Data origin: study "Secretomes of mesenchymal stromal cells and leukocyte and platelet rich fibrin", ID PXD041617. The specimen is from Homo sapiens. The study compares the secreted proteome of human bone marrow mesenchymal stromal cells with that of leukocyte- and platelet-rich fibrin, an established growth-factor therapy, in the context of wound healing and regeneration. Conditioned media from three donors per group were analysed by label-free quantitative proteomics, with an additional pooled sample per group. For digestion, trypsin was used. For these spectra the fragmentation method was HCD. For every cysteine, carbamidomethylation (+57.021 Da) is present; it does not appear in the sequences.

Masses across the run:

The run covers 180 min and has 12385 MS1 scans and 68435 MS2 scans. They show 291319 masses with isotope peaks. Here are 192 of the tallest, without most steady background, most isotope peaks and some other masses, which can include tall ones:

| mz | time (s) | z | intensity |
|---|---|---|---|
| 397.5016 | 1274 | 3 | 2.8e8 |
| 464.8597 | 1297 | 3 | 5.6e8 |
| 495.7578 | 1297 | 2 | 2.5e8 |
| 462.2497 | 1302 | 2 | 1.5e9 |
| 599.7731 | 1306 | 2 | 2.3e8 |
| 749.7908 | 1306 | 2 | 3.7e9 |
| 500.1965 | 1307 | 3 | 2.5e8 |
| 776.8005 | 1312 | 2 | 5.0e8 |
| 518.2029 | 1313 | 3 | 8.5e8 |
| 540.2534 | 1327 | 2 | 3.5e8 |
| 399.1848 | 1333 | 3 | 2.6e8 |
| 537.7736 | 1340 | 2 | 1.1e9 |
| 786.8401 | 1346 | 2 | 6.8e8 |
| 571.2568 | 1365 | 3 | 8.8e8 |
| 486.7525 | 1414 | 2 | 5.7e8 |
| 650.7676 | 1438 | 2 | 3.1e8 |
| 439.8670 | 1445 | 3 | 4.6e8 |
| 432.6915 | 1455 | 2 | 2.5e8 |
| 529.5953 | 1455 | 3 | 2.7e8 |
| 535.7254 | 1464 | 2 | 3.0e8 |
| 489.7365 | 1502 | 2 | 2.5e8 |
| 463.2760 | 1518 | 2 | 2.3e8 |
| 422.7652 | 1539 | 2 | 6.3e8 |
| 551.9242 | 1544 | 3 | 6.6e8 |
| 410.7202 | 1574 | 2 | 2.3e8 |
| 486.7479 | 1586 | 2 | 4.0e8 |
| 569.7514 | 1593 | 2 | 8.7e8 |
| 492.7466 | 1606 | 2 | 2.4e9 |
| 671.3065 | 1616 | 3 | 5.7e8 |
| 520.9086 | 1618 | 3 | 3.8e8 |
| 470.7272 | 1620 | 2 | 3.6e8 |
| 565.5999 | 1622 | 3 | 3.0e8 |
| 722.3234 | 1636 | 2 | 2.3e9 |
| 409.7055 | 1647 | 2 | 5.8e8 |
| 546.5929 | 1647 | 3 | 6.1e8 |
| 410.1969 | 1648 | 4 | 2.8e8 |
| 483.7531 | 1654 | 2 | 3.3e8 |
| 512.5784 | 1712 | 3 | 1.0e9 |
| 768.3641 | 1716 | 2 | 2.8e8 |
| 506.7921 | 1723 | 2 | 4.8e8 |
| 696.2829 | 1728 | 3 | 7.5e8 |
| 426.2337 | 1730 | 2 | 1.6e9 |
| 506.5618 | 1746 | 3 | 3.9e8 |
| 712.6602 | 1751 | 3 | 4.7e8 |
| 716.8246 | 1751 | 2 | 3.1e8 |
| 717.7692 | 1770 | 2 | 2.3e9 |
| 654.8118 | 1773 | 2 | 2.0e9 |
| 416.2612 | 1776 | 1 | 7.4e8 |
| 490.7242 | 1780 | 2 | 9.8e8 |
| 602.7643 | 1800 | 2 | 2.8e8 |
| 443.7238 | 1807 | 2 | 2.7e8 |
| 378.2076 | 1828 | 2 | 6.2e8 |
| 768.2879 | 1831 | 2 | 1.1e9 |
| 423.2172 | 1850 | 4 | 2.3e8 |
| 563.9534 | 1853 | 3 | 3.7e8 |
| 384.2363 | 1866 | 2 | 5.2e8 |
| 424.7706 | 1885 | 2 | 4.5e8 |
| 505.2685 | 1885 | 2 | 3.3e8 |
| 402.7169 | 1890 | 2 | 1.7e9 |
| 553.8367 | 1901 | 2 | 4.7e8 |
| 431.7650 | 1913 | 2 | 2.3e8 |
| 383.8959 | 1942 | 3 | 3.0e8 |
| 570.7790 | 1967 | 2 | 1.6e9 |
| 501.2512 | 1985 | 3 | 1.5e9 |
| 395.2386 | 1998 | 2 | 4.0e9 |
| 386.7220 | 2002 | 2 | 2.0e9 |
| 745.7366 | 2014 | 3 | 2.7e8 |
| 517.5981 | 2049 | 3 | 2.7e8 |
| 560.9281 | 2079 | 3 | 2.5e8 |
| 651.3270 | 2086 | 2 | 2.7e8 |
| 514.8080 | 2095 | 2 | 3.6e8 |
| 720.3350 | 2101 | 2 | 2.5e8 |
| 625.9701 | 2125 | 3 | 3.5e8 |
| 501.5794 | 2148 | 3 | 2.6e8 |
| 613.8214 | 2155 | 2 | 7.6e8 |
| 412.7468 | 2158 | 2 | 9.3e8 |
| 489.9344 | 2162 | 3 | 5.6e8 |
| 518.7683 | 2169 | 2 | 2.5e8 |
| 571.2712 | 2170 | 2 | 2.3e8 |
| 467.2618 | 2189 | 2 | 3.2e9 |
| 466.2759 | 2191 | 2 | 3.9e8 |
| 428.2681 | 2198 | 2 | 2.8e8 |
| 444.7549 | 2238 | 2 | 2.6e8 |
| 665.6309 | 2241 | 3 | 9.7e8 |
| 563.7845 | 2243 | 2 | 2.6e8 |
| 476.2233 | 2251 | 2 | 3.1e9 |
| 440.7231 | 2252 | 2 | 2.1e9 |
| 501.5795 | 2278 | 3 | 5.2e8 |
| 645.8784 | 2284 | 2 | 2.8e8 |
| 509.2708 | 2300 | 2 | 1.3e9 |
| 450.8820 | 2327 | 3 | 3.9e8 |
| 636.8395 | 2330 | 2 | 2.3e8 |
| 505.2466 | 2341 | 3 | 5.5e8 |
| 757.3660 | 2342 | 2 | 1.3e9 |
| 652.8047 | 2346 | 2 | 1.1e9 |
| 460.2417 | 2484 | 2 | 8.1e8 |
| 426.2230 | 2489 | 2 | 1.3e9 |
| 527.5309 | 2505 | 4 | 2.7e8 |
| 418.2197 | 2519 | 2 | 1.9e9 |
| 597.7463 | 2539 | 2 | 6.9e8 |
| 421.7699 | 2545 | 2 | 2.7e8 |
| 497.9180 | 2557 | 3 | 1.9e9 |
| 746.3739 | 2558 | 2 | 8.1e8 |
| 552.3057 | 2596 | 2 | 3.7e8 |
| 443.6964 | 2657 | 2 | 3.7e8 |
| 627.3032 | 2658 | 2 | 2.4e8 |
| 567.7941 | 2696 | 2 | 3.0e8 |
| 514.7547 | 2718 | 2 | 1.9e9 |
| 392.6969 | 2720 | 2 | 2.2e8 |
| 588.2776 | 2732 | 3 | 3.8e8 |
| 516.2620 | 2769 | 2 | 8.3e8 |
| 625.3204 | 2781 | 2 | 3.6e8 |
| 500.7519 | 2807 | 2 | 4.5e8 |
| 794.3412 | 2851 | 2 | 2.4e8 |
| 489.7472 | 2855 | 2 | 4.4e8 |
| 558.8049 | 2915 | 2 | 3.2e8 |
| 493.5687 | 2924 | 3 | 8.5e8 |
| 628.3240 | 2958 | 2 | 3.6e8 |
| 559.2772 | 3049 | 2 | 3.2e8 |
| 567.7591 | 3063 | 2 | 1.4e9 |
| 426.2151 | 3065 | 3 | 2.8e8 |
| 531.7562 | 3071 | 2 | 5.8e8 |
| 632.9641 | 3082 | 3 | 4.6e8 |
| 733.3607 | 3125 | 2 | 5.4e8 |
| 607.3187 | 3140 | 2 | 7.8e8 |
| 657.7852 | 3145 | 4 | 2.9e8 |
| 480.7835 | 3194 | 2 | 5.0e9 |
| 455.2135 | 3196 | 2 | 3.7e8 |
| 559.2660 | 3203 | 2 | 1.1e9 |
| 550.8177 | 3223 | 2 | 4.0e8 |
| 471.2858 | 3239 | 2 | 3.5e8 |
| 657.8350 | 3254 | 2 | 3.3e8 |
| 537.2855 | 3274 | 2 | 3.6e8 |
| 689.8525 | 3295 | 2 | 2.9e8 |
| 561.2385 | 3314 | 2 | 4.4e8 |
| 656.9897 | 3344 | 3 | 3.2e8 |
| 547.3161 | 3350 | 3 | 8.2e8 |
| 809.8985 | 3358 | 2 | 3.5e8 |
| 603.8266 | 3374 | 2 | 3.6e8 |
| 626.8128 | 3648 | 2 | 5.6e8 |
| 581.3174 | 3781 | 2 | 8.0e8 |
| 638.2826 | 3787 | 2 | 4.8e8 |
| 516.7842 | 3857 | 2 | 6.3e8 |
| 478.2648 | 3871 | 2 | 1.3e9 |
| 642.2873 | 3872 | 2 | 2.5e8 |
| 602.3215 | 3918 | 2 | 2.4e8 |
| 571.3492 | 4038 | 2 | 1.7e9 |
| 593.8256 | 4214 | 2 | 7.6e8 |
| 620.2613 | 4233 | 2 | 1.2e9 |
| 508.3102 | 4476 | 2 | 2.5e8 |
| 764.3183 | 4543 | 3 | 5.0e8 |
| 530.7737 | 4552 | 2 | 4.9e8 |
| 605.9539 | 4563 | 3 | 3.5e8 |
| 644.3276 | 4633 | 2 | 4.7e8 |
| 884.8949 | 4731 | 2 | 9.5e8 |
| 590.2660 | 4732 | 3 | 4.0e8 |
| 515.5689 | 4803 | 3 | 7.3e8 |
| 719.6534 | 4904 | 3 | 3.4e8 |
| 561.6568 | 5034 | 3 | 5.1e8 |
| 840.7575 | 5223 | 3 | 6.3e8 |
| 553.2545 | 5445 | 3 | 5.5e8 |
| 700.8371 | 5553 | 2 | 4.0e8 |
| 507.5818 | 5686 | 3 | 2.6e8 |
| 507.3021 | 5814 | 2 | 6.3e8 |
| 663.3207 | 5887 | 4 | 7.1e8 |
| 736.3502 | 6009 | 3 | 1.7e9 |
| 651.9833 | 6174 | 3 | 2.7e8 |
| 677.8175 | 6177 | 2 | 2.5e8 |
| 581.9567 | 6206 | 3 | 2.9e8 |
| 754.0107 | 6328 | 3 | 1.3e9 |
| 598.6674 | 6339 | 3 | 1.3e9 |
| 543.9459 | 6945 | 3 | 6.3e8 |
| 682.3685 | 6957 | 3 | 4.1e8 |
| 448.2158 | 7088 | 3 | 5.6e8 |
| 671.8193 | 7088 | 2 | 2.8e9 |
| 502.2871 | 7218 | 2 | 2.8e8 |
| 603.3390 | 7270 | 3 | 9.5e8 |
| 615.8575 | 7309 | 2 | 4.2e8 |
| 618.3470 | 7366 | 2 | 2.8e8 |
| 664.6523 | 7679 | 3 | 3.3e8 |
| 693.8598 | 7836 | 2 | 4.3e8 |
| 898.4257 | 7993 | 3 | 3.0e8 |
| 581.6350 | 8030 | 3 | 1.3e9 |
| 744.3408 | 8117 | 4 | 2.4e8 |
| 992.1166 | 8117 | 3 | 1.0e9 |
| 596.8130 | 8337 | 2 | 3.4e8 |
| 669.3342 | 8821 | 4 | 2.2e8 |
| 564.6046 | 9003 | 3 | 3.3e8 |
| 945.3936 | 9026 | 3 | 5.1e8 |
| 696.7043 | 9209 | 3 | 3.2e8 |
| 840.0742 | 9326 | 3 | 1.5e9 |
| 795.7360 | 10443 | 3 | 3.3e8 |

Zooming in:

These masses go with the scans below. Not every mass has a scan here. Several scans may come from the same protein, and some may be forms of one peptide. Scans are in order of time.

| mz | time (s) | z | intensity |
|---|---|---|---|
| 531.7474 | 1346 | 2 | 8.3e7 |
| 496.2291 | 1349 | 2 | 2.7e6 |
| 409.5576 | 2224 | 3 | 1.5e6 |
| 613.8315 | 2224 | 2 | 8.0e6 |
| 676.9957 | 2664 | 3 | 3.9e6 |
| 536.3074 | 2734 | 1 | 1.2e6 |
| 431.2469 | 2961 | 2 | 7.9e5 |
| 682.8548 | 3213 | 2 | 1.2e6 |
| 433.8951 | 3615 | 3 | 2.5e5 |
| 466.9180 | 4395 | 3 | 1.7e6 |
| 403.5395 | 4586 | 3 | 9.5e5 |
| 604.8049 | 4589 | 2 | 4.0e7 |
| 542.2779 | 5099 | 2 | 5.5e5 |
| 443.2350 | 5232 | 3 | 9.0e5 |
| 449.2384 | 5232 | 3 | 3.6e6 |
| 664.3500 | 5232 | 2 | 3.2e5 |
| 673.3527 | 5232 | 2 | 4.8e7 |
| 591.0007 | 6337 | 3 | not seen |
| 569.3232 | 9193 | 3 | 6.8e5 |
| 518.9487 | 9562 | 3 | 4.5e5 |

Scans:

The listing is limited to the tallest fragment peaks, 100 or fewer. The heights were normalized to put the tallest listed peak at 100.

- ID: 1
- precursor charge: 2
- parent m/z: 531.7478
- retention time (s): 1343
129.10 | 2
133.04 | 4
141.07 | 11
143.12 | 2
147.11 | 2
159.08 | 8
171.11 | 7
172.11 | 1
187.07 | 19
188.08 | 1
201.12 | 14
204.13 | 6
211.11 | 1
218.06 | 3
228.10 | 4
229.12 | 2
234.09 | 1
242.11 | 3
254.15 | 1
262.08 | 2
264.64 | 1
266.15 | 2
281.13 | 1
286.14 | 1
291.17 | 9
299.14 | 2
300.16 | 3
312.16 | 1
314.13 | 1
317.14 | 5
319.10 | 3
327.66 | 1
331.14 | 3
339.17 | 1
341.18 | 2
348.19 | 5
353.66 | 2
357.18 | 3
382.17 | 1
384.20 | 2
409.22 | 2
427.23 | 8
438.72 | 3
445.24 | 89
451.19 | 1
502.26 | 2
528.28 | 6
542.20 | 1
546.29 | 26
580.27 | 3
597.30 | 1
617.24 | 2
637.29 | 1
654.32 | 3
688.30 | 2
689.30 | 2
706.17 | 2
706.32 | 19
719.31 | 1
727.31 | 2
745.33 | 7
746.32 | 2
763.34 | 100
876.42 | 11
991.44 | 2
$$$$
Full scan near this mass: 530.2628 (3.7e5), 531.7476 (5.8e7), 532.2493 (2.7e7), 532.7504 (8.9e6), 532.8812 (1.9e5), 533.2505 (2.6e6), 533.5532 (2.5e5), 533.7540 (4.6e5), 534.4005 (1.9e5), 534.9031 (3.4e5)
Fragment ions:
y1 +K: 147.11
y2 +G: 204.13
y3 +S: 291.17
y4 +G: 348.19
y5 +P: 445.24
y6 +T: 546.29
y7 +C: 706.32
y7 2+: 353.66
y8 +G: 763.34
y8 2+: 382.17
y9 +I: 876.42
y9 2+: 438.72
y10 +D: 991.44
b2 +AD: 187.07
b3 +I: 300.16
b4 +G: 357.18
y1-H2O: 129.10
y5-H2O: 427.23
y6-H2O: 528.28
y6-H2O 2+: 264.64
y7-H2O: 688.30
y7-NH3: 689.30
y8-H2O: 745.33
b4-H2O: 339.17
a2: 159.08
internal IG-CO: 143.12
internal IG: 171.11
internal DI-CO: 201.12
internal GC: 218.06
internal DI: 229.12
internal CT-CO: 234.09
internal PGS: 242.11
internal CT: 262.08
internal DIG: 286.14
internal GCT: 319.10
internal IGC: 331.14
imm. C(cam): 133.04
b2 M+1: 188.08
Interpretation: ADIGCTPGSGK (prob. 99%)

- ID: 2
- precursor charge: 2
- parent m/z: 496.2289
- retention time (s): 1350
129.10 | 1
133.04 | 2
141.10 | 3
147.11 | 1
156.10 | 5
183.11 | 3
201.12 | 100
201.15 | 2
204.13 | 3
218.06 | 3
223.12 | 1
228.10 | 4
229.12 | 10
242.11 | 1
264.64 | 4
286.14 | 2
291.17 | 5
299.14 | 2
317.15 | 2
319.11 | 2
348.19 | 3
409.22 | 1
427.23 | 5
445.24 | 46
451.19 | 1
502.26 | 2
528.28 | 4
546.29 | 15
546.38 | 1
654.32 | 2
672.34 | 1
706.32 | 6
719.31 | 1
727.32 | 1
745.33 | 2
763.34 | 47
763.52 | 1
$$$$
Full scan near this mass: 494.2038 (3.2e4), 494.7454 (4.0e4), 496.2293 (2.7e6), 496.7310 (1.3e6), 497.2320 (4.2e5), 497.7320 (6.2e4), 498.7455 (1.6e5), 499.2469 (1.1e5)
Relative to scan 1, this peptide measures about 71.04 Da lighter. Shared peaks include that scan's y1, y2, y3, y4, y5, y6, y7 and y8. Moved by the same mass: scan 1's b3 to 229.12 (b2 here), b4 to 286.14 (b3 here).
Fragment ions:
y1 +K: 147.11
y2 +G: 204.13
y3 +S: 291.17
y4 +G: 348.19
y5 +P: 445.24
y5 2+: 223.12
y6 +T: 546.29
y7 +C: 706.32
y8 +G: 763.34
b2 +DI: 229.12
b3 +G: 286.14
y1-H2O: 129.10
y5-H2O: 427.23
y6-H2O: 528.28
y6-H2O 2+: 264.64
y8-H2O: 745.33
a2: 201.12
internal GC: 218.06
internal PGS: 242.11
internal PGSG: 299.14
internal GCT: 319.11
imm. C(cam): 133.04
Interpretation: DIGCTPGSGK (prob. 99%)

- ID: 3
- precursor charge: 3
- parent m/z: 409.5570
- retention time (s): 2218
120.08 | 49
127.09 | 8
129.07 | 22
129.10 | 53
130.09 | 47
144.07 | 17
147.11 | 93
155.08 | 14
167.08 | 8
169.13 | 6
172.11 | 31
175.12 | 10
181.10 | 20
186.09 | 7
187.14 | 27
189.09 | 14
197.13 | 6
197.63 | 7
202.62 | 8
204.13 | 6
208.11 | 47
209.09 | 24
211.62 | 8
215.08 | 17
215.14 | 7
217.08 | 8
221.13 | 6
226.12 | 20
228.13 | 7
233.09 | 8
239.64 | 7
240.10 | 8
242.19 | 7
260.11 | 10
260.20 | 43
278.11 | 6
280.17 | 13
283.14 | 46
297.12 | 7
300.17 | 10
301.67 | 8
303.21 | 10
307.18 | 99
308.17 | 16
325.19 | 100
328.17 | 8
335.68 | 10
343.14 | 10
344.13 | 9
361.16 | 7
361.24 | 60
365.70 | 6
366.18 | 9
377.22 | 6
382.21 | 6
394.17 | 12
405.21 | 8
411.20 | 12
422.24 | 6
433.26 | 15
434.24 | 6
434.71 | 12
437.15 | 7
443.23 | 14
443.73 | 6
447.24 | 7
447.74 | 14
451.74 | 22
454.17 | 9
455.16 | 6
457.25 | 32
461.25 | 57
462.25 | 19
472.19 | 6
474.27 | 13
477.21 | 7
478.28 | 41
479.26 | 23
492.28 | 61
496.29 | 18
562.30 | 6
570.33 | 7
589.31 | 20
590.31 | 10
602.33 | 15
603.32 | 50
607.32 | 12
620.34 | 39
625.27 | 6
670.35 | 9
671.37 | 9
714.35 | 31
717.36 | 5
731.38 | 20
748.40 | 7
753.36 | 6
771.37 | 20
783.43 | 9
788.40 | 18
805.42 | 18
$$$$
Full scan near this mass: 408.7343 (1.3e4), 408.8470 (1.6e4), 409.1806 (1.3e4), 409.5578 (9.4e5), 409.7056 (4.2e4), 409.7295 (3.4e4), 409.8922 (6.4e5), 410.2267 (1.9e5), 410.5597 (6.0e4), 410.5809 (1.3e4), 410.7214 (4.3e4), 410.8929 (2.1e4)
Fragment ions:
y1 +K: 147.11
y2 +L: 260.20
y3 +T: 361.24
y4 +M: 492.28
y5 +Q: 620.34
y6 +Q: 748.40
y7 +G: 805.42
y8 2+ +P: 451.74
b2 +QP: 226.12
b3 +V: 325.19
b4 +P: 422.24
b5 +G: 479.26
b6 +Q: 607.32
y1-H2O: 129.10
y1-NH3: 130.09
y2-H2O: 242.19
y4-H2O: 474.27
y5-H2O: 602.33
y5-NH3: 603.32
y5-H2O 2+: 301.67
y6-NH3: 731.38
y6-H2O 2+: 365.70
y7-NH3: 788.40
y8-NH3 2+: 443.23
b2-H2O: 208.11
b2-NH3: 209.09
b3-H2O: 307.18
b4-NH3: 405.21
b5-H2O: 461.25
b6-H2O: 589.31
b7-H2O: 717.36
internal PG-CO: 127.09
internal PG: 155.08
internal PV-CO: 169.13
internal GQ: 186.09
internal TL-CO: 187.14
internal PV: 197.13
internal MT-H2O: 215.08
internal TL: 215.14
internal MT: 233.09
internal QM: 260.11
internal PGQ: 283.14
internal QMT-H2O: 343.14
internal QMT: 361.16
internal VPGQ: 382.21
internal PGQQ: 411.20
Interpretation: QPVPGQQMTLK (prob. 99%)

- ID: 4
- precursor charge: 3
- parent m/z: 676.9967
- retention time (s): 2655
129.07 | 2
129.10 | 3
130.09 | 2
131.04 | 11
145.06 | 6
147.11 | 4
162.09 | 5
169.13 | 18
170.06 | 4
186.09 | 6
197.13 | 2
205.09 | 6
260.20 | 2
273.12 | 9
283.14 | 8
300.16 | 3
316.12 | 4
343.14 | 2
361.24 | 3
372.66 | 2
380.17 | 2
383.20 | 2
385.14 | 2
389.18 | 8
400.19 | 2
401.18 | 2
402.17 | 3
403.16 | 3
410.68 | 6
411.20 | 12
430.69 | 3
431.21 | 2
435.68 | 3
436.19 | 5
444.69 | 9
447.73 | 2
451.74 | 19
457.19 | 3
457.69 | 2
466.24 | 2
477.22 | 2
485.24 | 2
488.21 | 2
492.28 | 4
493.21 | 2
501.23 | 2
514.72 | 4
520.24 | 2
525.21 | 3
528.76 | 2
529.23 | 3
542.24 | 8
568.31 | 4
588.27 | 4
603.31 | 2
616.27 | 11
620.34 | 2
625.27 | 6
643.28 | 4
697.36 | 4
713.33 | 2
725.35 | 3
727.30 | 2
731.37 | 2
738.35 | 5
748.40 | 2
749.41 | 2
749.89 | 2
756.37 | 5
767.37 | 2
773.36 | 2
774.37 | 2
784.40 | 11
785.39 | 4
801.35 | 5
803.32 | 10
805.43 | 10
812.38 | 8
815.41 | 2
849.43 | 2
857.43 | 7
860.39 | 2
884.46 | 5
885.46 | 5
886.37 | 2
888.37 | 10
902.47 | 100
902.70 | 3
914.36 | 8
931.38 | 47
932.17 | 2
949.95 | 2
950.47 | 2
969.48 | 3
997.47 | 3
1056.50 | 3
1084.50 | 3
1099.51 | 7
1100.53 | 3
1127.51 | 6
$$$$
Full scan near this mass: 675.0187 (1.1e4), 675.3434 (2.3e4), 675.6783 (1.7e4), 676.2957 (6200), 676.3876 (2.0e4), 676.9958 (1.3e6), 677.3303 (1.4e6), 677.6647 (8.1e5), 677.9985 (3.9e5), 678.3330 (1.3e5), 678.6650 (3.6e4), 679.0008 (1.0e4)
Compared with scan 3, the neutral mass is about 802.32 Da heavier. The peaks in common include scan 3's y1, y2, y3, y4, y5, y6, y7 and y8 2+. Shifted by that mass: that scan's b3 to 1127.51 (b10 here).
Fragment ions:
y1 +K: 147.11
y2 +L: 260.20
y3 +T: 361.24
y4 +M: 492.28
y5 +Q: 620.34
y6 +Q: 748.40
y7 +G: 805.43
y8 +P: 902.47
y8 2+: 451.74
y15 2+: 857.43
b1 +(+43.01)-S: 131.04
b3 +GQ: 316.12
b4 +S: 403.16
b7 +EDR: 803.32
b7 2+: 402.17
b8 +Q: 931.38
b9 2+ +P: 514.72
b10 +V: 1127.51
y1-H2O: 129.10
y1-NH3: 130.09
y5-NH3: 603.31
y6-NH3: 731.37
y8-H2O: 884.46
b2-H2O: 170.06
b4-H2O: 385.14
b8-NH3: 914.36
b8-H2O 2+: 457.19
b8-NH3 2+: 457.69
a10: 1099.51
internal PV-CO: 169.13
internal GQ: 186.09
internal PV: 197.13
internal GQS: 273.12
internal PGQ: 283.14
internal DRQ: 400.19
internal EDR: 401.18
internal PGQQ: 411.20
internal SEDR: 488.21
internal EDRQ: 529.23
internal PGQQM: 542.24
internal PGQQMT: 643.28
y8-H2O M+1: 885.46
Interpretation: (+43.01)-SGQSEDRQPVPGQQMTLK (prob. 85%)

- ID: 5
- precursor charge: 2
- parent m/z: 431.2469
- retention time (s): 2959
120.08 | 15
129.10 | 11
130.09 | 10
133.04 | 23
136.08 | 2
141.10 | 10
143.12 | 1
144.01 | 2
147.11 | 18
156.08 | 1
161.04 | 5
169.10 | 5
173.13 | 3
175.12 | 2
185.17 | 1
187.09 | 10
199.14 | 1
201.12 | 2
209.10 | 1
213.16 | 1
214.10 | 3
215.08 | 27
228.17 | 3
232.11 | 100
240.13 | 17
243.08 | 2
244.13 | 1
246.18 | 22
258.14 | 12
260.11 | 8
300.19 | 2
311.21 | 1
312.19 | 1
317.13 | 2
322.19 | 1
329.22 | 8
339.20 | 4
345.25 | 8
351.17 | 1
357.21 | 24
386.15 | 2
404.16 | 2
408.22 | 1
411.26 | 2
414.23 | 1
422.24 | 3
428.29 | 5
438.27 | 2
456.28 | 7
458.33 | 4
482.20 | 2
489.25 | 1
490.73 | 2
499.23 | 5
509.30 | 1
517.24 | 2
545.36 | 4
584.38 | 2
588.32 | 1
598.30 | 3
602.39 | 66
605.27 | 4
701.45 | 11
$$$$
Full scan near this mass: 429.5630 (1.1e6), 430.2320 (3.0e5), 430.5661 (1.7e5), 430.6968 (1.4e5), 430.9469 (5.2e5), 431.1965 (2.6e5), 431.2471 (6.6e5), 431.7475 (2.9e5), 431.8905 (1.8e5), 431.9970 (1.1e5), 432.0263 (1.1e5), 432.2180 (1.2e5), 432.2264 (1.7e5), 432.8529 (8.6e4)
Fragment ions:
y1 +K: 147.11
y2 +V: 246.18
y3 +V: 345.25
y4 +L: 458.33
y5 +S: 545.36
y6 +G: 602.39
y7 +V: 701.45
b2 +CV: 260.11
b3 +G: 317.13
b4 +S: 404.16
b5 +L: 517.24
y1-H2O: 129.10
y1-NH3: 130.09
y2-H2O: 228.17
y6-H2O: 584.38
b4-H2O: 386.15
b5-H2O: 499.23
b6-H2O: 598.30
a1: 133.04
a2: 232.11
a5: 489.25
parent-H2O 2+: 422.24
internal SL-CO: 173.13
internal LV-CO: 185.17
internal VV: 199.14
internal SL: 201.12
internal LV: 213.16
internal GSL-H2O: 240.13
internal VGS: 244.13
internal GSL: 258.14
internal SLV: 300.19
internal VGSL: 357.21
Interpretation: CVGSLVVK (prob. 99%)

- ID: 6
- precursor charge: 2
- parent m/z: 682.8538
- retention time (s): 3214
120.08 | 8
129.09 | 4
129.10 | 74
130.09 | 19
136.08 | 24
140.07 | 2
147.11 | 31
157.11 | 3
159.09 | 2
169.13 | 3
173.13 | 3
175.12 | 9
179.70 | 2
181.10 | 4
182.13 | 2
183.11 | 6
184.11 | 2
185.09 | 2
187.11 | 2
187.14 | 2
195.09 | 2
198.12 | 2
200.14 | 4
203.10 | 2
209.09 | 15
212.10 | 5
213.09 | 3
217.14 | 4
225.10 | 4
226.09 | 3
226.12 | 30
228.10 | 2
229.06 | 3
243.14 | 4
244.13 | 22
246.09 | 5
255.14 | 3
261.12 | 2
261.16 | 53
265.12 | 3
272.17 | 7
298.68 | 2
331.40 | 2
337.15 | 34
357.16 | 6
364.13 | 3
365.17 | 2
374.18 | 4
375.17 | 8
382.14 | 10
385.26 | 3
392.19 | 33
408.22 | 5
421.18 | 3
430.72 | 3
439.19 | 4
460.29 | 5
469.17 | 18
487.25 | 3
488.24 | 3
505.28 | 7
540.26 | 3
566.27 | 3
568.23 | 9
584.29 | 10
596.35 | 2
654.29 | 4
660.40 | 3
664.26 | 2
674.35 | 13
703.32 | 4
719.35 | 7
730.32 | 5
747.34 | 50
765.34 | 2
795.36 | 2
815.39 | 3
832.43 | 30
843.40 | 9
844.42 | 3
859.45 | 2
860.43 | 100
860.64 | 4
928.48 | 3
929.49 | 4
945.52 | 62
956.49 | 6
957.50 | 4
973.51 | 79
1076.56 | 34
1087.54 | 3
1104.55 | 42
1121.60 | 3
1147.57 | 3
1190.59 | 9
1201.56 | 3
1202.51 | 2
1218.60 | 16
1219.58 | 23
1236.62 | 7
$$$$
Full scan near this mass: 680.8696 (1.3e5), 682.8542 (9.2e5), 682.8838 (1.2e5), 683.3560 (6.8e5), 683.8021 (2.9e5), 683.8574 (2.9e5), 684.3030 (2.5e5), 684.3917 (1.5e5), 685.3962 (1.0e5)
Fragment ions:
y1 +K: 147.11
y2 +N: 261.16
y3 +M: 392.19
y4 +I: 505.28
b4: 584.29
b5 +Y: 747.34
b5 2+: 374.18
b6 +L: 860.43
b6 2+: 430.72
b7 +I: 973.51
b8 +M: 1104.55
b9 +N: 1218.60
y1-H2O: 129.10
y1-NH3: 130.09
y2-H2O: 243.14
y2-NH3: 244.13
y3-NH3: 375.17
y9-H2O: 1190.59
b4-H2O: 566.27
b5-NH3: 730.32
b5-H2O 2+: 365.17
b6-NH3: 843.40
b7-NH3: 956.49
a5: 719.35
a6: 832.43
a7: 945.52
a8: 1076.56
parent-NH3 2+: 674.35
internal MN: 246.09
internal YT: 265.12
imm. Y: 136.08
Interpretation: RYYTYLIMNK (prob. 99%)

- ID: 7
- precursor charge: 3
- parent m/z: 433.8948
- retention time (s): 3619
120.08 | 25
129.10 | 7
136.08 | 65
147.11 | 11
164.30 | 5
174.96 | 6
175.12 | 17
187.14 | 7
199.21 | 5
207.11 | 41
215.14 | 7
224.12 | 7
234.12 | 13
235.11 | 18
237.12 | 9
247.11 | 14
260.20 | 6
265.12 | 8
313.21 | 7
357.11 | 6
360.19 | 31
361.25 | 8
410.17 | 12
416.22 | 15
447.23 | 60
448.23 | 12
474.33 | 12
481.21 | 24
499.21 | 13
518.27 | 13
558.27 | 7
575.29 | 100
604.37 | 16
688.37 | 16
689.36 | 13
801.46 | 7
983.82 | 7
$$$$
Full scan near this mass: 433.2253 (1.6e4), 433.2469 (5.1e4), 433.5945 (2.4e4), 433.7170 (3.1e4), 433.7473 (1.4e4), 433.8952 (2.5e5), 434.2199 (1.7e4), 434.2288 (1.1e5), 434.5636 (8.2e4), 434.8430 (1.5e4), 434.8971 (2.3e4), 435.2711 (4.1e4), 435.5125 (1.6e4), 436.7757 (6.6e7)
Fragment ions:
y1 +R: 175.12
y3 +GQ: 360.19
y4 +S: 447.23
y4 2+: 224.12
y5 +A: 518.27
y6 +G: 575.29
y7 +I: 688.37
y8 +L: 801.46
b2 +AY: 235.11
b4 +YT: 499.21
y6-NH3: 558.27
b4-H2O: 481.21
a2: 207.11
internal TL-CO: 187.14
internal TL: 215.14
internal YT-CO: 237.12
internal YT-H2O: 247.11
internal YT: 265.12
imm. Y: 136.08
Interpretation: AYYTLIGASGQR (prob. 99%)

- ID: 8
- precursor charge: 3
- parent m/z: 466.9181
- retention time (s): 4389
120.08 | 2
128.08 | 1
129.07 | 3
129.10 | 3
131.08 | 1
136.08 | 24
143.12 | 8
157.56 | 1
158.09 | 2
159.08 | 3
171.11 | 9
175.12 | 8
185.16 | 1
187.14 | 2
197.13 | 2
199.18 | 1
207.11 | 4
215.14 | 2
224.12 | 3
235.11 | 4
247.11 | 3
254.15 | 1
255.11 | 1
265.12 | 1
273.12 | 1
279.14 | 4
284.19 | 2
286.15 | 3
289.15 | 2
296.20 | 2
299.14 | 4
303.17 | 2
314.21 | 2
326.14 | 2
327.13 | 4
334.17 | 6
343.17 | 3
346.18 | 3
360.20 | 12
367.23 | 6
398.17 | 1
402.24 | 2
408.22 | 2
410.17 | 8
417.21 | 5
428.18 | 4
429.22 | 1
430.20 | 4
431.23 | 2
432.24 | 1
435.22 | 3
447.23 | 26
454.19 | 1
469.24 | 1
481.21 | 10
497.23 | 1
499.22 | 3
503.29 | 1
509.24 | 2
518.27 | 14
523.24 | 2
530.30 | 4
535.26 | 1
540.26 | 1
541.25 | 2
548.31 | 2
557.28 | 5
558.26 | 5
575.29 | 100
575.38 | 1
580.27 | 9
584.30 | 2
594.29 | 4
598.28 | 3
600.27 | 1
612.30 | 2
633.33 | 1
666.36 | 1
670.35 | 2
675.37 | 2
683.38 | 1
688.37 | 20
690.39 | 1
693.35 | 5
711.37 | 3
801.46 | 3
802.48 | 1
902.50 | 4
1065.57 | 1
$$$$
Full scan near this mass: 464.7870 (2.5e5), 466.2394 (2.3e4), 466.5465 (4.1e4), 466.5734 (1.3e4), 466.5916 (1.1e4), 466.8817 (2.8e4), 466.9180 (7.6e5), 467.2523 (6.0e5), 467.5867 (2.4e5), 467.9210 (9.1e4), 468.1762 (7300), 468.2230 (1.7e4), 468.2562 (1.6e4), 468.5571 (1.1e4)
Relative to scan 7, this peptide measures about 99.07 Da heavier. Recurring here: scan 7's y1, y3, y4, y4 2+, y5, y6, y7 and y8. Shifted by that mass: scan 7's b2 to 334.17 (b3 here), b4 to 598.28 (b5 here).
Fragment ions:
y1 +R: 175.12
y2 +Q: 303.17
y3 +G: 360.20
y4 +S: 447.23
y4 2+: 224.12
y5 +A: 518.27
y6 +G: 575.29
y7 +I: 688.37
y8 +L: 801.46
y9 +T: 902.50
y10 +Y: 1065.57
b2 +VA: 171.11
b3 +Y: 334.17
b4 +Y: 497.23
b5 +T: 598.28
b6 +L: 711.37
y1-NH3: 158.09
y2-NH3: 286.15
y3-NH3: 343.17
y4-H2O: 429.22
y4-NH3: 430.20
y6-H2O: 557.28
y6-NH3: 558.26
y6-H2O 2+: 279.14
y7-H2O: 670.35
b5-H2O: 580.27
b6-H2O: 693.35
a2: 143.12
a6: 683.38
internal GA: 129.07
internal AS-CO: 131.08
internal AS: 159.08
internal TL-CO: 187.14
internal TL-H2O: 197.13
internal AY-CO: 207.11
internal TL: 215.14
internal AY: 235.11
internal YT-H2O: 247.11
internal SGQ-H2O: 255.11
internal YT: 265.12
internal SGQ: 273.12
internal LIG: 284.19
internal YY-CO: 299.14
internal YY: 327.13
internal AYY: 398.17
internal YYT-H2O: 410.17
internal YYT: 428.18
internal AYYT: 499.22
imm. Y: 136.08
Interpretation: VAYYTLIGASGQR (prob. 99%)

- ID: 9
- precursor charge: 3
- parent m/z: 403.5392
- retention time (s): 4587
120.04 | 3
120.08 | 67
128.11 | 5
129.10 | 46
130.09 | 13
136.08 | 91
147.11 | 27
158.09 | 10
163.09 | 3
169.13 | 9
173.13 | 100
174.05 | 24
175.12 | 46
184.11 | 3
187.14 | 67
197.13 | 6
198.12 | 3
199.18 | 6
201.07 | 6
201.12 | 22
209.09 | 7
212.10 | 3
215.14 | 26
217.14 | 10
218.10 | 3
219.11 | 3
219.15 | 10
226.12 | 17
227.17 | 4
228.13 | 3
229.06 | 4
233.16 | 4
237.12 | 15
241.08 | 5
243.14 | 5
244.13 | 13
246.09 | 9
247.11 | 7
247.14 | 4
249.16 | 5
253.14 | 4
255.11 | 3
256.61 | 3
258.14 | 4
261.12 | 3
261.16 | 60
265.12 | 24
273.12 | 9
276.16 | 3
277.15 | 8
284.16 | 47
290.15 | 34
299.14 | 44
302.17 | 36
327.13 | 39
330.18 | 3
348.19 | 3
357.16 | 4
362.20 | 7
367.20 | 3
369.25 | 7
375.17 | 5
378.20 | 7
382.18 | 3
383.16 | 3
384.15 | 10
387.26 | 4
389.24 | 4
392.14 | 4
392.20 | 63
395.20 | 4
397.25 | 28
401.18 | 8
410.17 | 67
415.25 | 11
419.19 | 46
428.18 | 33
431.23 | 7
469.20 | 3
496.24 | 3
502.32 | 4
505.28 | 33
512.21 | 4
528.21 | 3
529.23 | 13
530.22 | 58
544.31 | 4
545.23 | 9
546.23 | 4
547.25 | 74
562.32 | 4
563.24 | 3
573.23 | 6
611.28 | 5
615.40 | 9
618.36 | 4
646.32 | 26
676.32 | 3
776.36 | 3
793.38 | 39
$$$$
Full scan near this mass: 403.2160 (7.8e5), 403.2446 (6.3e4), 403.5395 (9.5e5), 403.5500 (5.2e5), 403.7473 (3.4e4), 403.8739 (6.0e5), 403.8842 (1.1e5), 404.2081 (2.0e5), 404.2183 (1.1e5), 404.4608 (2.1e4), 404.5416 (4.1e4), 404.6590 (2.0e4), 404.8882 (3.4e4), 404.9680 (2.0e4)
Relative to scan 6, this peptide measures about 156.10 Da lighter. Shared peaks include that scan's y1, y2, y3 and y4. Shifted by that mass: that scan's b4 to 428.18 (b3 here).
Fragment ions:
y1 +K: 147.11
y2 +N: 261.16
y3 +M: 392.20
y4 +I: 505.28
y4 2+: 253.14
y5 +L: 618.36
b2 +YY: 327.13
b3 +T: 428.18
y1-H2O: 129.10
y1-NH3: 130.09
y2-H2O: 243.14
y2-NH3: 244.13
y3-NH3: 375.17
b3-H2O: 410.17
b4-H2O: 573.23
a2: 299.14
internal TYL: 378.20
imm. Y: 136.08
Interpretation: YYTYLIMNK (prob. 99%)
Looks chimeric with: SITLFVQEDR (3+), giving y1 175.12, b2 201.12, y2 290.15, b3 302.17, b4 415.25, y3 419.19, y4 547.25, b5 562.32, y5 646.32, y6 793.38

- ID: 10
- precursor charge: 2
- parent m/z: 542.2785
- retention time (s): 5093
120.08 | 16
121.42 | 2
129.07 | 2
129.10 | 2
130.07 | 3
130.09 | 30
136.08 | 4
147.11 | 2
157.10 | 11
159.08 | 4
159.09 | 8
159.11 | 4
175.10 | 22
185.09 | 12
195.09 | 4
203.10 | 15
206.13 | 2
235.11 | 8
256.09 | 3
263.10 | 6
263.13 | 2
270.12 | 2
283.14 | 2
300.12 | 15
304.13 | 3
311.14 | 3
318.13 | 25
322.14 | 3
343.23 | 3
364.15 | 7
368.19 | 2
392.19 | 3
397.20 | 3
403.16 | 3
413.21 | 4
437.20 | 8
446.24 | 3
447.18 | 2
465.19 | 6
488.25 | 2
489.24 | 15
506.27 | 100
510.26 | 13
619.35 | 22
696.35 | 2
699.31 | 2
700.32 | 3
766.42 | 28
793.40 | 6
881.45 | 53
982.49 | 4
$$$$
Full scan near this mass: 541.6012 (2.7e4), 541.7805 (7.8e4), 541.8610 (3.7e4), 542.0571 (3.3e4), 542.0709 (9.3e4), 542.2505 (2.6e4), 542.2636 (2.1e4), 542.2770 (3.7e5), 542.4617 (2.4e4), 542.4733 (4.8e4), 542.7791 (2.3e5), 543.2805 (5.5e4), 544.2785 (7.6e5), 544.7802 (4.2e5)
Fragment ions:
y4: 506.27
y5 +I: 619.35
y6 +F: 766.42
y7 +D: 881.45
y8 +T: 982.49
b2 +TT: 203.10
b3 +D: 318.13
b4 +F: 465.19
y3-NH3: 392.19
y4-H2O: 488.25
y4-NH3: 489.24
b2-H2O: 185.09
b3-H2O: 300.12
a2: 175.10
a4: 437.20
internal DF: 263.10
internal TDF: 364.15
imm. F: 120.08
Interpretation: TTDFIPSFR (prob. 99%)

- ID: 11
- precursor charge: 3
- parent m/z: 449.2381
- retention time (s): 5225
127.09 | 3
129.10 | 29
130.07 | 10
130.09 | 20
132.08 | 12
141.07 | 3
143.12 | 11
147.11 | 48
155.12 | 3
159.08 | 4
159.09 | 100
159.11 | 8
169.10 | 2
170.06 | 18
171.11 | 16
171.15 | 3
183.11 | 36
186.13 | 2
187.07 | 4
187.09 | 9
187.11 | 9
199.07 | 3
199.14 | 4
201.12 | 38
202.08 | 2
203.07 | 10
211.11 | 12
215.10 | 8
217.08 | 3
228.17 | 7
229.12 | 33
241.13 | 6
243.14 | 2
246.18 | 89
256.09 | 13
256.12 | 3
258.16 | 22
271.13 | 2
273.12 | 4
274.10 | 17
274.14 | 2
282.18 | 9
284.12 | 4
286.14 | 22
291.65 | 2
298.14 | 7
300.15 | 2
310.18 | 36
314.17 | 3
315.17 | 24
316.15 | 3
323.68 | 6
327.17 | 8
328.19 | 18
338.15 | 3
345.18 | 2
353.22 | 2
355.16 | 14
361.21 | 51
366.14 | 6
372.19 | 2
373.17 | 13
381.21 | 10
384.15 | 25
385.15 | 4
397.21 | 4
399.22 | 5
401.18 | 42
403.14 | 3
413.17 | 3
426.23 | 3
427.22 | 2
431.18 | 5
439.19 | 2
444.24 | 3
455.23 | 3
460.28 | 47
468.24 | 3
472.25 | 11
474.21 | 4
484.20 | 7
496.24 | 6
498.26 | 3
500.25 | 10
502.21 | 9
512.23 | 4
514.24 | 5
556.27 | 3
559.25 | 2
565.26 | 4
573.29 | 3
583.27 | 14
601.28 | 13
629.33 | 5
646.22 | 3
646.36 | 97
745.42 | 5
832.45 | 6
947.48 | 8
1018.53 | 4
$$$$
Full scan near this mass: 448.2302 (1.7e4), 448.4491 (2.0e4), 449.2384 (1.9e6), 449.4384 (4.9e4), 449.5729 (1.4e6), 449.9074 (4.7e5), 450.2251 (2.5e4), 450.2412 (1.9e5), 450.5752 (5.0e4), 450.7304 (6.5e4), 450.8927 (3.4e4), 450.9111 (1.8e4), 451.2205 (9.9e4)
Fragment ions:
y1 +K: 147.11
y2 +V: 246.18
y3 +D: 361.21
y4 +V: 460.28
y5 +W: 646.36
y5 2+: 323.68
y6 +V: 745.42
y7 +S: 832.45
y8 +D: 947.48
b2 +EV: 229.12
b3 +V: 328.19
b4 +A: 399.22
b6 +DS: 601.28
y1-H2O: 129.10
y1-NH3: 130.09
y2-H2O: 228.17
y5-NH3: 629.33
y5-NH3 2+: 315.17
b2-H2O: 211.11
b3-H2O: 310.18
b4-H2O: 381.21
b5-H2O: 496.24
b6-H2O: 583.27
a2: 201.12
a6: 573.29
internal VA-CO: 143.12
internal AD-CO: 159.08
internal SV-CO: 159.11
internal SV-H2O: 169.10
internal VA: 171.11
internal VV-CO: 171.15
internal AD: 187.07
internal SV: 187.11
internal VV: 199.14
internal DS: 203.07
internal VD: 215.10
internal ADS-H2O: 256.09
internal ADS: 274.10
internal VAD: 286.14
internal VDV: 314.17
internal VADS: 373.17
internal WVD: 401.18
internal SVWV: 472.25
internal VWVD: 500.25
imm. W: 159.09
Interpretation: EVVADSVWVDVK (prob. 99%)

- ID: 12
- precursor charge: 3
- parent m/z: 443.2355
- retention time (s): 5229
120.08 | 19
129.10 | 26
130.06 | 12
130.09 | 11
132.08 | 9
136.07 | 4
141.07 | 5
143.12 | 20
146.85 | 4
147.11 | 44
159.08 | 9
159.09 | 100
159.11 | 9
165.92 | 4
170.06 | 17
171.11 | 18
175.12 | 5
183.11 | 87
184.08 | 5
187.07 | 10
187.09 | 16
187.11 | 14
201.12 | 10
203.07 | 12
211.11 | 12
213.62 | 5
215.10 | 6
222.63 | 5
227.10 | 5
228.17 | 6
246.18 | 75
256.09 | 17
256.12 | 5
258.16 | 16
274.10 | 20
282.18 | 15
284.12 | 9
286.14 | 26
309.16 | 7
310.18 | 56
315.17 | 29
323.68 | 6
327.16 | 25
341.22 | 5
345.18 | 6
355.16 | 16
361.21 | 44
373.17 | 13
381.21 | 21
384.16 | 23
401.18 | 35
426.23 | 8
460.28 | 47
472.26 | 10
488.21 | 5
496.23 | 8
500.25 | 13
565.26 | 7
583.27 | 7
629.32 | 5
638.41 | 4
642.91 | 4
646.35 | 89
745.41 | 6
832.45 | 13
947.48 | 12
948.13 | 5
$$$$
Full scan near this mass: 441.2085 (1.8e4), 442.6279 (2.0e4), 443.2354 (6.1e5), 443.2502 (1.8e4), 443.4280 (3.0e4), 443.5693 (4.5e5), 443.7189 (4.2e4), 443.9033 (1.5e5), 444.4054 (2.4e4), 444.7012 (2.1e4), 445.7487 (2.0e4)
Relative to scan 11, this peptide measures about 18.01 Da lighter. Shared peaks include scan 11's y2, y3, y4, y5, y5 2+, y6, y7 and y8. Moved by the same mass: scan 11's b2 to 211.11, b3 to 310.18, b4 to 381.21, b6 to 583.27.
Fragment ions:
y1 +K: 147.11
y2 +V: 246.18
y3 +D: 361.21
y4 +V: 460.28
y5 +W: 646.35
y5 2+: 323.68
y6 +V: 745.41
y7 +S: 832.45
y8 +D: 947.48
b2 +(-18.01)-EV: 211.11
b3 +V: 310.18
b4 +A: 381.21
b5 +D: 496.23
b6 +S: 583.27
y1-H2O: 129.10
y1-NH3: 130.09
y2-H2O: 228.17
y5-NH3: 629.32
y5-NH3 2+: 315.17
b6-H2O: 565.26
a2: 183.11
a3: 282.18
internal VA-CO: 143.12
internal VA: 171.11
internal SV: 187.11
internal DS: 203.07
internal VD: 215.10
internal ADS-H2O: 256.09
internal ADS: 274.10
internal VAD: 286.14
internal VADS: 373.17
internal WVD: 401.18
internal SVWV: 472.26
internal VWVD: 500.25
imm. W: 159.09
Interpretation: (-18.01)-EVVADSVWVDVK (prob. 75%)

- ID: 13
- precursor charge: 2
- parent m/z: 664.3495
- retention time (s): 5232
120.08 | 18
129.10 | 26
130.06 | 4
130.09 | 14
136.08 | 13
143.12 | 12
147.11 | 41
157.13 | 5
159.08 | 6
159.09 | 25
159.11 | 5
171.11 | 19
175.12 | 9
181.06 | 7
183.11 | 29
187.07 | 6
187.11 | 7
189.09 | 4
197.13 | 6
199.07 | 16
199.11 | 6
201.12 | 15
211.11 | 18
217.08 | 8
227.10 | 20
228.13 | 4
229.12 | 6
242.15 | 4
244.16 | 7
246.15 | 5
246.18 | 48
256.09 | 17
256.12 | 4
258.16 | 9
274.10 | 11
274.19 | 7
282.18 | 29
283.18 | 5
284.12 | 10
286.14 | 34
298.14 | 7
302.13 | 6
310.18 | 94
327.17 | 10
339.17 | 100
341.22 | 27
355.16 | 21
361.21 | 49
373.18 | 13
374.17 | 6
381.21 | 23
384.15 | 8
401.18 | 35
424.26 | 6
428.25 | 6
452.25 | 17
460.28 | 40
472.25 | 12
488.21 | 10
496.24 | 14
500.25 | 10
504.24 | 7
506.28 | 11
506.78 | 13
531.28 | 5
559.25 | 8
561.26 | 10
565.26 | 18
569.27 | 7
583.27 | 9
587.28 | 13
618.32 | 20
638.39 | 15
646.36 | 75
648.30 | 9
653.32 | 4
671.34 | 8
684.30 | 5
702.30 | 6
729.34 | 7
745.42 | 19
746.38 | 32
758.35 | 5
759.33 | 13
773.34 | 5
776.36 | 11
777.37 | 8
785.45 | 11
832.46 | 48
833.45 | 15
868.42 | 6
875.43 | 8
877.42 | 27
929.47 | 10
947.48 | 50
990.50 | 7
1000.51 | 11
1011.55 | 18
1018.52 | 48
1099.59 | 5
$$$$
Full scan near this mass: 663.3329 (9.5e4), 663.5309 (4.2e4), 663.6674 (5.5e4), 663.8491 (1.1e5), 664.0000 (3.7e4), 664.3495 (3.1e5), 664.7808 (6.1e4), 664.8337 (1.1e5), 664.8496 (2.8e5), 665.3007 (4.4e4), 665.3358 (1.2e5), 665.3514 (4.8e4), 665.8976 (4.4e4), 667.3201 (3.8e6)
Relative to scan 11, this peptide measures about 18.01 Da lighter. Shared peaks include scan 11's y1, y2, y3, y4, y5, y6, y7 and y8. Shifted by that mass: scan 11's b2 to 211.11, b3 to 310.18, b4 to 381.21, b6 to 583.27.
Fragment ions:
y1 +K: 147.11
y2 +V: 246.18
y3 +D: 361.21
y4 +V: 460.28
y5 +W: 646.36
y6 +V: 745.42
y7 +S: 832.46
y8 +D: 947.48
y9 +A: 1018.52
b2 +(-18.01)-EV: 211.11
b3 +V: 310.18
b4 +A: 381.21
b5 +D: 496.24
b6 +S: 583.27
b8 +VW: 868.42
y1-H2O: 129.10
y1-NH3: 130.09
y8-H2O: 929.47
y9-H2O: 1000.51
y10-H2O: 1099.59
b6-H2O: 565.26
a2: 183.11
a3: 282.18
internal VA-CO: 143.12
internal AD-CO: 159.08
internal SV-CO: 159.11
internal VA: 171.11
internal AD: 187.07
internal SV: 187.11
internal ADS-H2O: 256.09
internal ADS: 274.10
internal DSV-H2O: 284.12
internal VAD: 286.14
internal DSV: 302.13
internal WVD: 401.18
internal SVWV: 472.25
internal DSVW: 488.21
imm. W: 159.09
Interpretation: (-18.01)-EVVADSVWVDVK (prob. 75%)

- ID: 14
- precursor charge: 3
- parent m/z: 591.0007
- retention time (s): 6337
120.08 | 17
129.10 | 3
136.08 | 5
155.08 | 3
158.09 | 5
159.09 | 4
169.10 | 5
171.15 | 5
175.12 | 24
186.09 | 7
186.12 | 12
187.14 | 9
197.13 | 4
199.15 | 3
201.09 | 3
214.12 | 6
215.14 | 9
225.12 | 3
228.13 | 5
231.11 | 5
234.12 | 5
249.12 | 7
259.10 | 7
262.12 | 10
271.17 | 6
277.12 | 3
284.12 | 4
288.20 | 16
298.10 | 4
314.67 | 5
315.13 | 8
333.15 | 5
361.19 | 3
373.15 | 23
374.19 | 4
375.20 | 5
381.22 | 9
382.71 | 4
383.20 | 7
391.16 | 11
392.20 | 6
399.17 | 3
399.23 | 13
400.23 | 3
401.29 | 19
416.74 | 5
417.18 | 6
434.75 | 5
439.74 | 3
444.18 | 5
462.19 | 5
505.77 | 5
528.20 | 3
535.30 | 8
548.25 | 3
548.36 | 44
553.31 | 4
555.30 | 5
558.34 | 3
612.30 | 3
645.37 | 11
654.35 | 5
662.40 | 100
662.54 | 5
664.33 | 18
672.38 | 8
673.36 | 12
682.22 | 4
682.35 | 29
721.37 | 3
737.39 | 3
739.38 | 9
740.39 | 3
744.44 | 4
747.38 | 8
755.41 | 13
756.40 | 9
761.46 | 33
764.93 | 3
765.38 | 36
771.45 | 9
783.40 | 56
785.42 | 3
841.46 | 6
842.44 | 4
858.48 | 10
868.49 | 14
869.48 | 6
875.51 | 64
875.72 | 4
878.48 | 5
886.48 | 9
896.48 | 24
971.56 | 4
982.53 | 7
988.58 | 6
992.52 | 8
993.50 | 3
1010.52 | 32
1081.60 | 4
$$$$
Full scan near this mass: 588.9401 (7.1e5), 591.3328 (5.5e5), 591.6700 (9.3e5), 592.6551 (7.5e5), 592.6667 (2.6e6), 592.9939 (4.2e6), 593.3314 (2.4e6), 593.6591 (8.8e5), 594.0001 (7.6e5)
Fragment ions:
y1 +R: 175.12
y2 +L: 288.20
y3 +L: 401.29
y4 +F: 548.36
y5 +N: 662.40
y6 +V: 761.46
y7 +N: 875.51
y8 +L: 988.58
y13 2+: 764.93
b3 +ELR: 399.23
b5 +PG: 553.31
b6 +E: 682.35
b7 +T: 783.40
b7 2+: 392.20
b8 +L: 896.48
b9 +N: 1010.52
b9 2+: 505.77
b10 2+ +V: 555.30
y1-NH3: 158.09
y2-NH3: 271.17
y5-NH3: 645.37
y6-NH3: 744.44
y7-NH3: 858.48
y8-NH3: 971.56
b2-H2O: 225.12
b3-H2O: 381.22
b5-H2O: 535.30
b6-H2O: 664.33
b7-H2O: 765.38
b7-H2O 2+: 383.20
b8-H2O: 878.48
b8-H2O 2+: 439.74
b9-H2O: 992.52
b9-NH3: 993.50
a2: 215.14
a8: 868.49
a9: 982.53
internal PG: 155.08
internal NV-CO: 186.12
internal NV: 214.12
internal LN: 228.13
internal NF-CO: 234.12
internal NF: 262.12
internal PGE: 284.12
internal VNF: 361.19
internal NFL: 375.20
imm. F: 120.08
Interpretation: ELRPGETLNVNFLLR (prob. 99%)

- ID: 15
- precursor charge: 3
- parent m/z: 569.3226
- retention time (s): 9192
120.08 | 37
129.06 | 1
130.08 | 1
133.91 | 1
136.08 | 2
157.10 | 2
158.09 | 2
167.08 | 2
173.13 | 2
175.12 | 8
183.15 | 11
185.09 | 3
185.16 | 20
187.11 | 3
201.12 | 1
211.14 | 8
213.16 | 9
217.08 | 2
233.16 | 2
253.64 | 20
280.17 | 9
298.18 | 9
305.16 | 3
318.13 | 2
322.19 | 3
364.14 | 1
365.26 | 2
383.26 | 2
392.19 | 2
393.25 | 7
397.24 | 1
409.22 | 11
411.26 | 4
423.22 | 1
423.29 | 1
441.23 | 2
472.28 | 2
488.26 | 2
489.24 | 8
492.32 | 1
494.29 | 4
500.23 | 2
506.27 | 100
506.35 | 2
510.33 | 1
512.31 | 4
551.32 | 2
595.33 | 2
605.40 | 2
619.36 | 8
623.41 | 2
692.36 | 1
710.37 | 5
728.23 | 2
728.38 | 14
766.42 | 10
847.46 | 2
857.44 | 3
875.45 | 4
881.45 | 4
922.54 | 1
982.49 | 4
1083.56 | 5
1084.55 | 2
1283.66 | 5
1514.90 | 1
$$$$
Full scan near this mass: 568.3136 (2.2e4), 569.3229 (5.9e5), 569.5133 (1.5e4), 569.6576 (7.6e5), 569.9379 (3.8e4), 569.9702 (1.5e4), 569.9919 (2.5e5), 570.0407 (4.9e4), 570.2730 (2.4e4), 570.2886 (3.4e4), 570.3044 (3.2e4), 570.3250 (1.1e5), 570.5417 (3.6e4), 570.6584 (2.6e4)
Relative to scan 10, this peptide measures about 622.40 Da heavier. Recurring here: scan 10's y4, y5, y6, y7 and y8.
Fragment ions:
y1 +R: 175.12
y2 +F: 322.19
y3 +S: 409.22
y4 +P: 506.27
y4 2+: 253.64
y5 +I: 619.36
y6 +F: 766.42
y7 +D: 881.45
y7 2+: 441.23
y8 +T: 982.49
y11 +SIT: 1283.66
b2 +VL: 213.16
b4 +PL: 423.29
b5 +S: 510.33
b6 +I: 623.41
y1-NH3: 158.09
y2-NH3: 305.16
y3-NH3: 392.19
y4-H2O: 488.26
y4-NH3: 489.24
b5-H2O: 492.32
b6-H2O: 605.40
a2: 185.16
internal PS-CO: 157.10
internal PS-H2O: 167.08
internal LS-CO: 173.13
internal LP-CO: 183.15
internal PS: 185.09
internal LS: 201.12
internal LP: 211.14
internal TD: 217.08
internal PLS-H2O: 280.17
internal PLS: 298.18
internal TTD: 318.13
internal LPLS: 411.26
internal PLSIT: 512.31
imm. F: 120.08
Interpretation: VLPLSITTDFIPSFR (prob. 99%)

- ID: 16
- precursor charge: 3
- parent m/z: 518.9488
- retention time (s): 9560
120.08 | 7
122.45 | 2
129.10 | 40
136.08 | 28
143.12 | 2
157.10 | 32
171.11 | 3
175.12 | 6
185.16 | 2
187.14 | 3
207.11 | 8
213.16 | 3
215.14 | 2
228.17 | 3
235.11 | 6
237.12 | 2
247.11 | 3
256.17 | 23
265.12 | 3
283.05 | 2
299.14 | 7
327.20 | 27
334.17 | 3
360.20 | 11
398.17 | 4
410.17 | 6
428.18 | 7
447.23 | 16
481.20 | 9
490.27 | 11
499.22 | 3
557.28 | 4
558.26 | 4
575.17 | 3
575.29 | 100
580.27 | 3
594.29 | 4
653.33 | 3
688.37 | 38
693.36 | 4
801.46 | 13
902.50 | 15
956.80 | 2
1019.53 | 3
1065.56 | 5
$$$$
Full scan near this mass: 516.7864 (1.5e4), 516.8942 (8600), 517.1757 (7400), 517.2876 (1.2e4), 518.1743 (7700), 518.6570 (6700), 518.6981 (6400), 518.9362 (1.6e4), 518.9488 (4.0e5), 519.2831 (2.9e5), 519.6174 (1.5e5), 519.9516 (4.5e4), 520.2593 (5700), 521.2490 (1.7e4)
Relative to scan 8, this peptide measures about 156.09 Da heavier. Recurring here: that scan's y1, y3, y4, y6, y7, y8, y9 and y10. Shifted by that mass: that scan's b2 to 327.20 (b3 here), b3 to 490.27 (b4 here), b4 to 653.33 (b5 here).
Fragment ions:
y1 +R: 175.12
y3 +GQ: 360.20
y4 +S: 447.23
y6 +GA: 575.29
y7 +I: 688.37
y8 +L: 801.46
y9 +T: 902.50
y10 +Y: 1065.56
b1 +(+43.01)-L: 157.10
b2 +V: 256.17
b3 +A: 327.20
b4 +Y: 490.27
b5 +Y: 653.33
y6-H2O: 557.28
y6-NH3: 558.26
a1: 129.10
a2: 228.17
internal VA-CO: 143.12
internal VA: 171.11
internal TL-CO: 187.14
internal AY-CO: 207.11
internal TL: 215.14
internal AY: 235.11
internal YT-CO: 237.12
internal YT-H2O: 247.11
internal YT: 265.12
internal VAY: 334.17
internal AYY: 398.17
internal YYT-H2O: 410.17
internal YYT: 428.18
internal AYYT: 499.22
imm. Y: 136.08
Interpretation: (+43.01)-LVAYYTLIGASGQR (prob. 85%)

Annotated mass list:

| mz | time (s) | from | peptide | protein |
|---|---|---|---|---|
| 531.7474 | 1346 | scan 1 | ADIGCTPGSGK | C3 |
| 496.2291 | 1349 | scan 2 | DIGCTPGSGK | C3 |
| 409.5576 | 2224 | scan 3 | QPVPGQQMTLK | C3 |
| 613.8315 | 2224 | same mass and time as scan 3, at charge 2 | QPVPGQQMTLK | C3 |
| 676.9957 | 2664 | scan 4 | (+43.01)-SGQSEDRQPVPGQQMTLK | C3 |
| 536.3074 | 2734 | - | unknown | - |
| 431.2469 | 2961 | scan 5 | CVGSLVVK | C3 |
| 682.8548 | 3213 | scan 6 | RYYTYLIMNK | C3 |
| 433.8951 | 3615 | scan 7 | AYYTLIGASGQR | C3 |
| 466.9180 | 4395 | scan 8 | VAYYTLIGASGQR | C3 |
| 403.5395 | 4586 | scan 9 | YYTYLIMNK | C3 |
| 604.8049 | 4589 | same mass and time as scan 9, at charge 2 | YYTYLIMNK | C3 |
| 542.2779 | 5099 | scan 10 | TTDFIPSFR | C3 |
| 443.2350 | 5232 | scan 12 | (-18.01)-EVVADSVWVDVK (uncertain) | C3, if the peptide is right |
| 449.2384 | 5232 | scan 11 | EVVADSVWVDVK | C3 |
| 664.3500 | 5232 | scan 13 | (-18.01)-EVVADSVWVDVK (uncertain) | C3, if the peptide is right |
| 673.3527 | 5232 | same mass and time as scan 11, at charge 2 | EVVADSVWVDVK | C3 |
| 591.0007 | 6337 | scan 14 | ELRPGETLNVNFLLR | C3 |
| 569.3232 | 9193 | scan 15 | VLPLSITTDFIPSFR | C3 |
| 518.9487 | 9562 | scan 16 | (+43.01)-LVAYYTLIGASGQR | C3 |

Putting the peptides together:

- Scans 1, 2, 3, 4, 5, 6, 7, 8, 9, 10, 11, 14, 15 and 16: 14 peptides of Complement C3 (C3, P01024). These scans cover residues 464-478, 488-497, 516-556, 559-584 and 623-633 of its 1663 residues. Scans 12 and 13 may belong here too.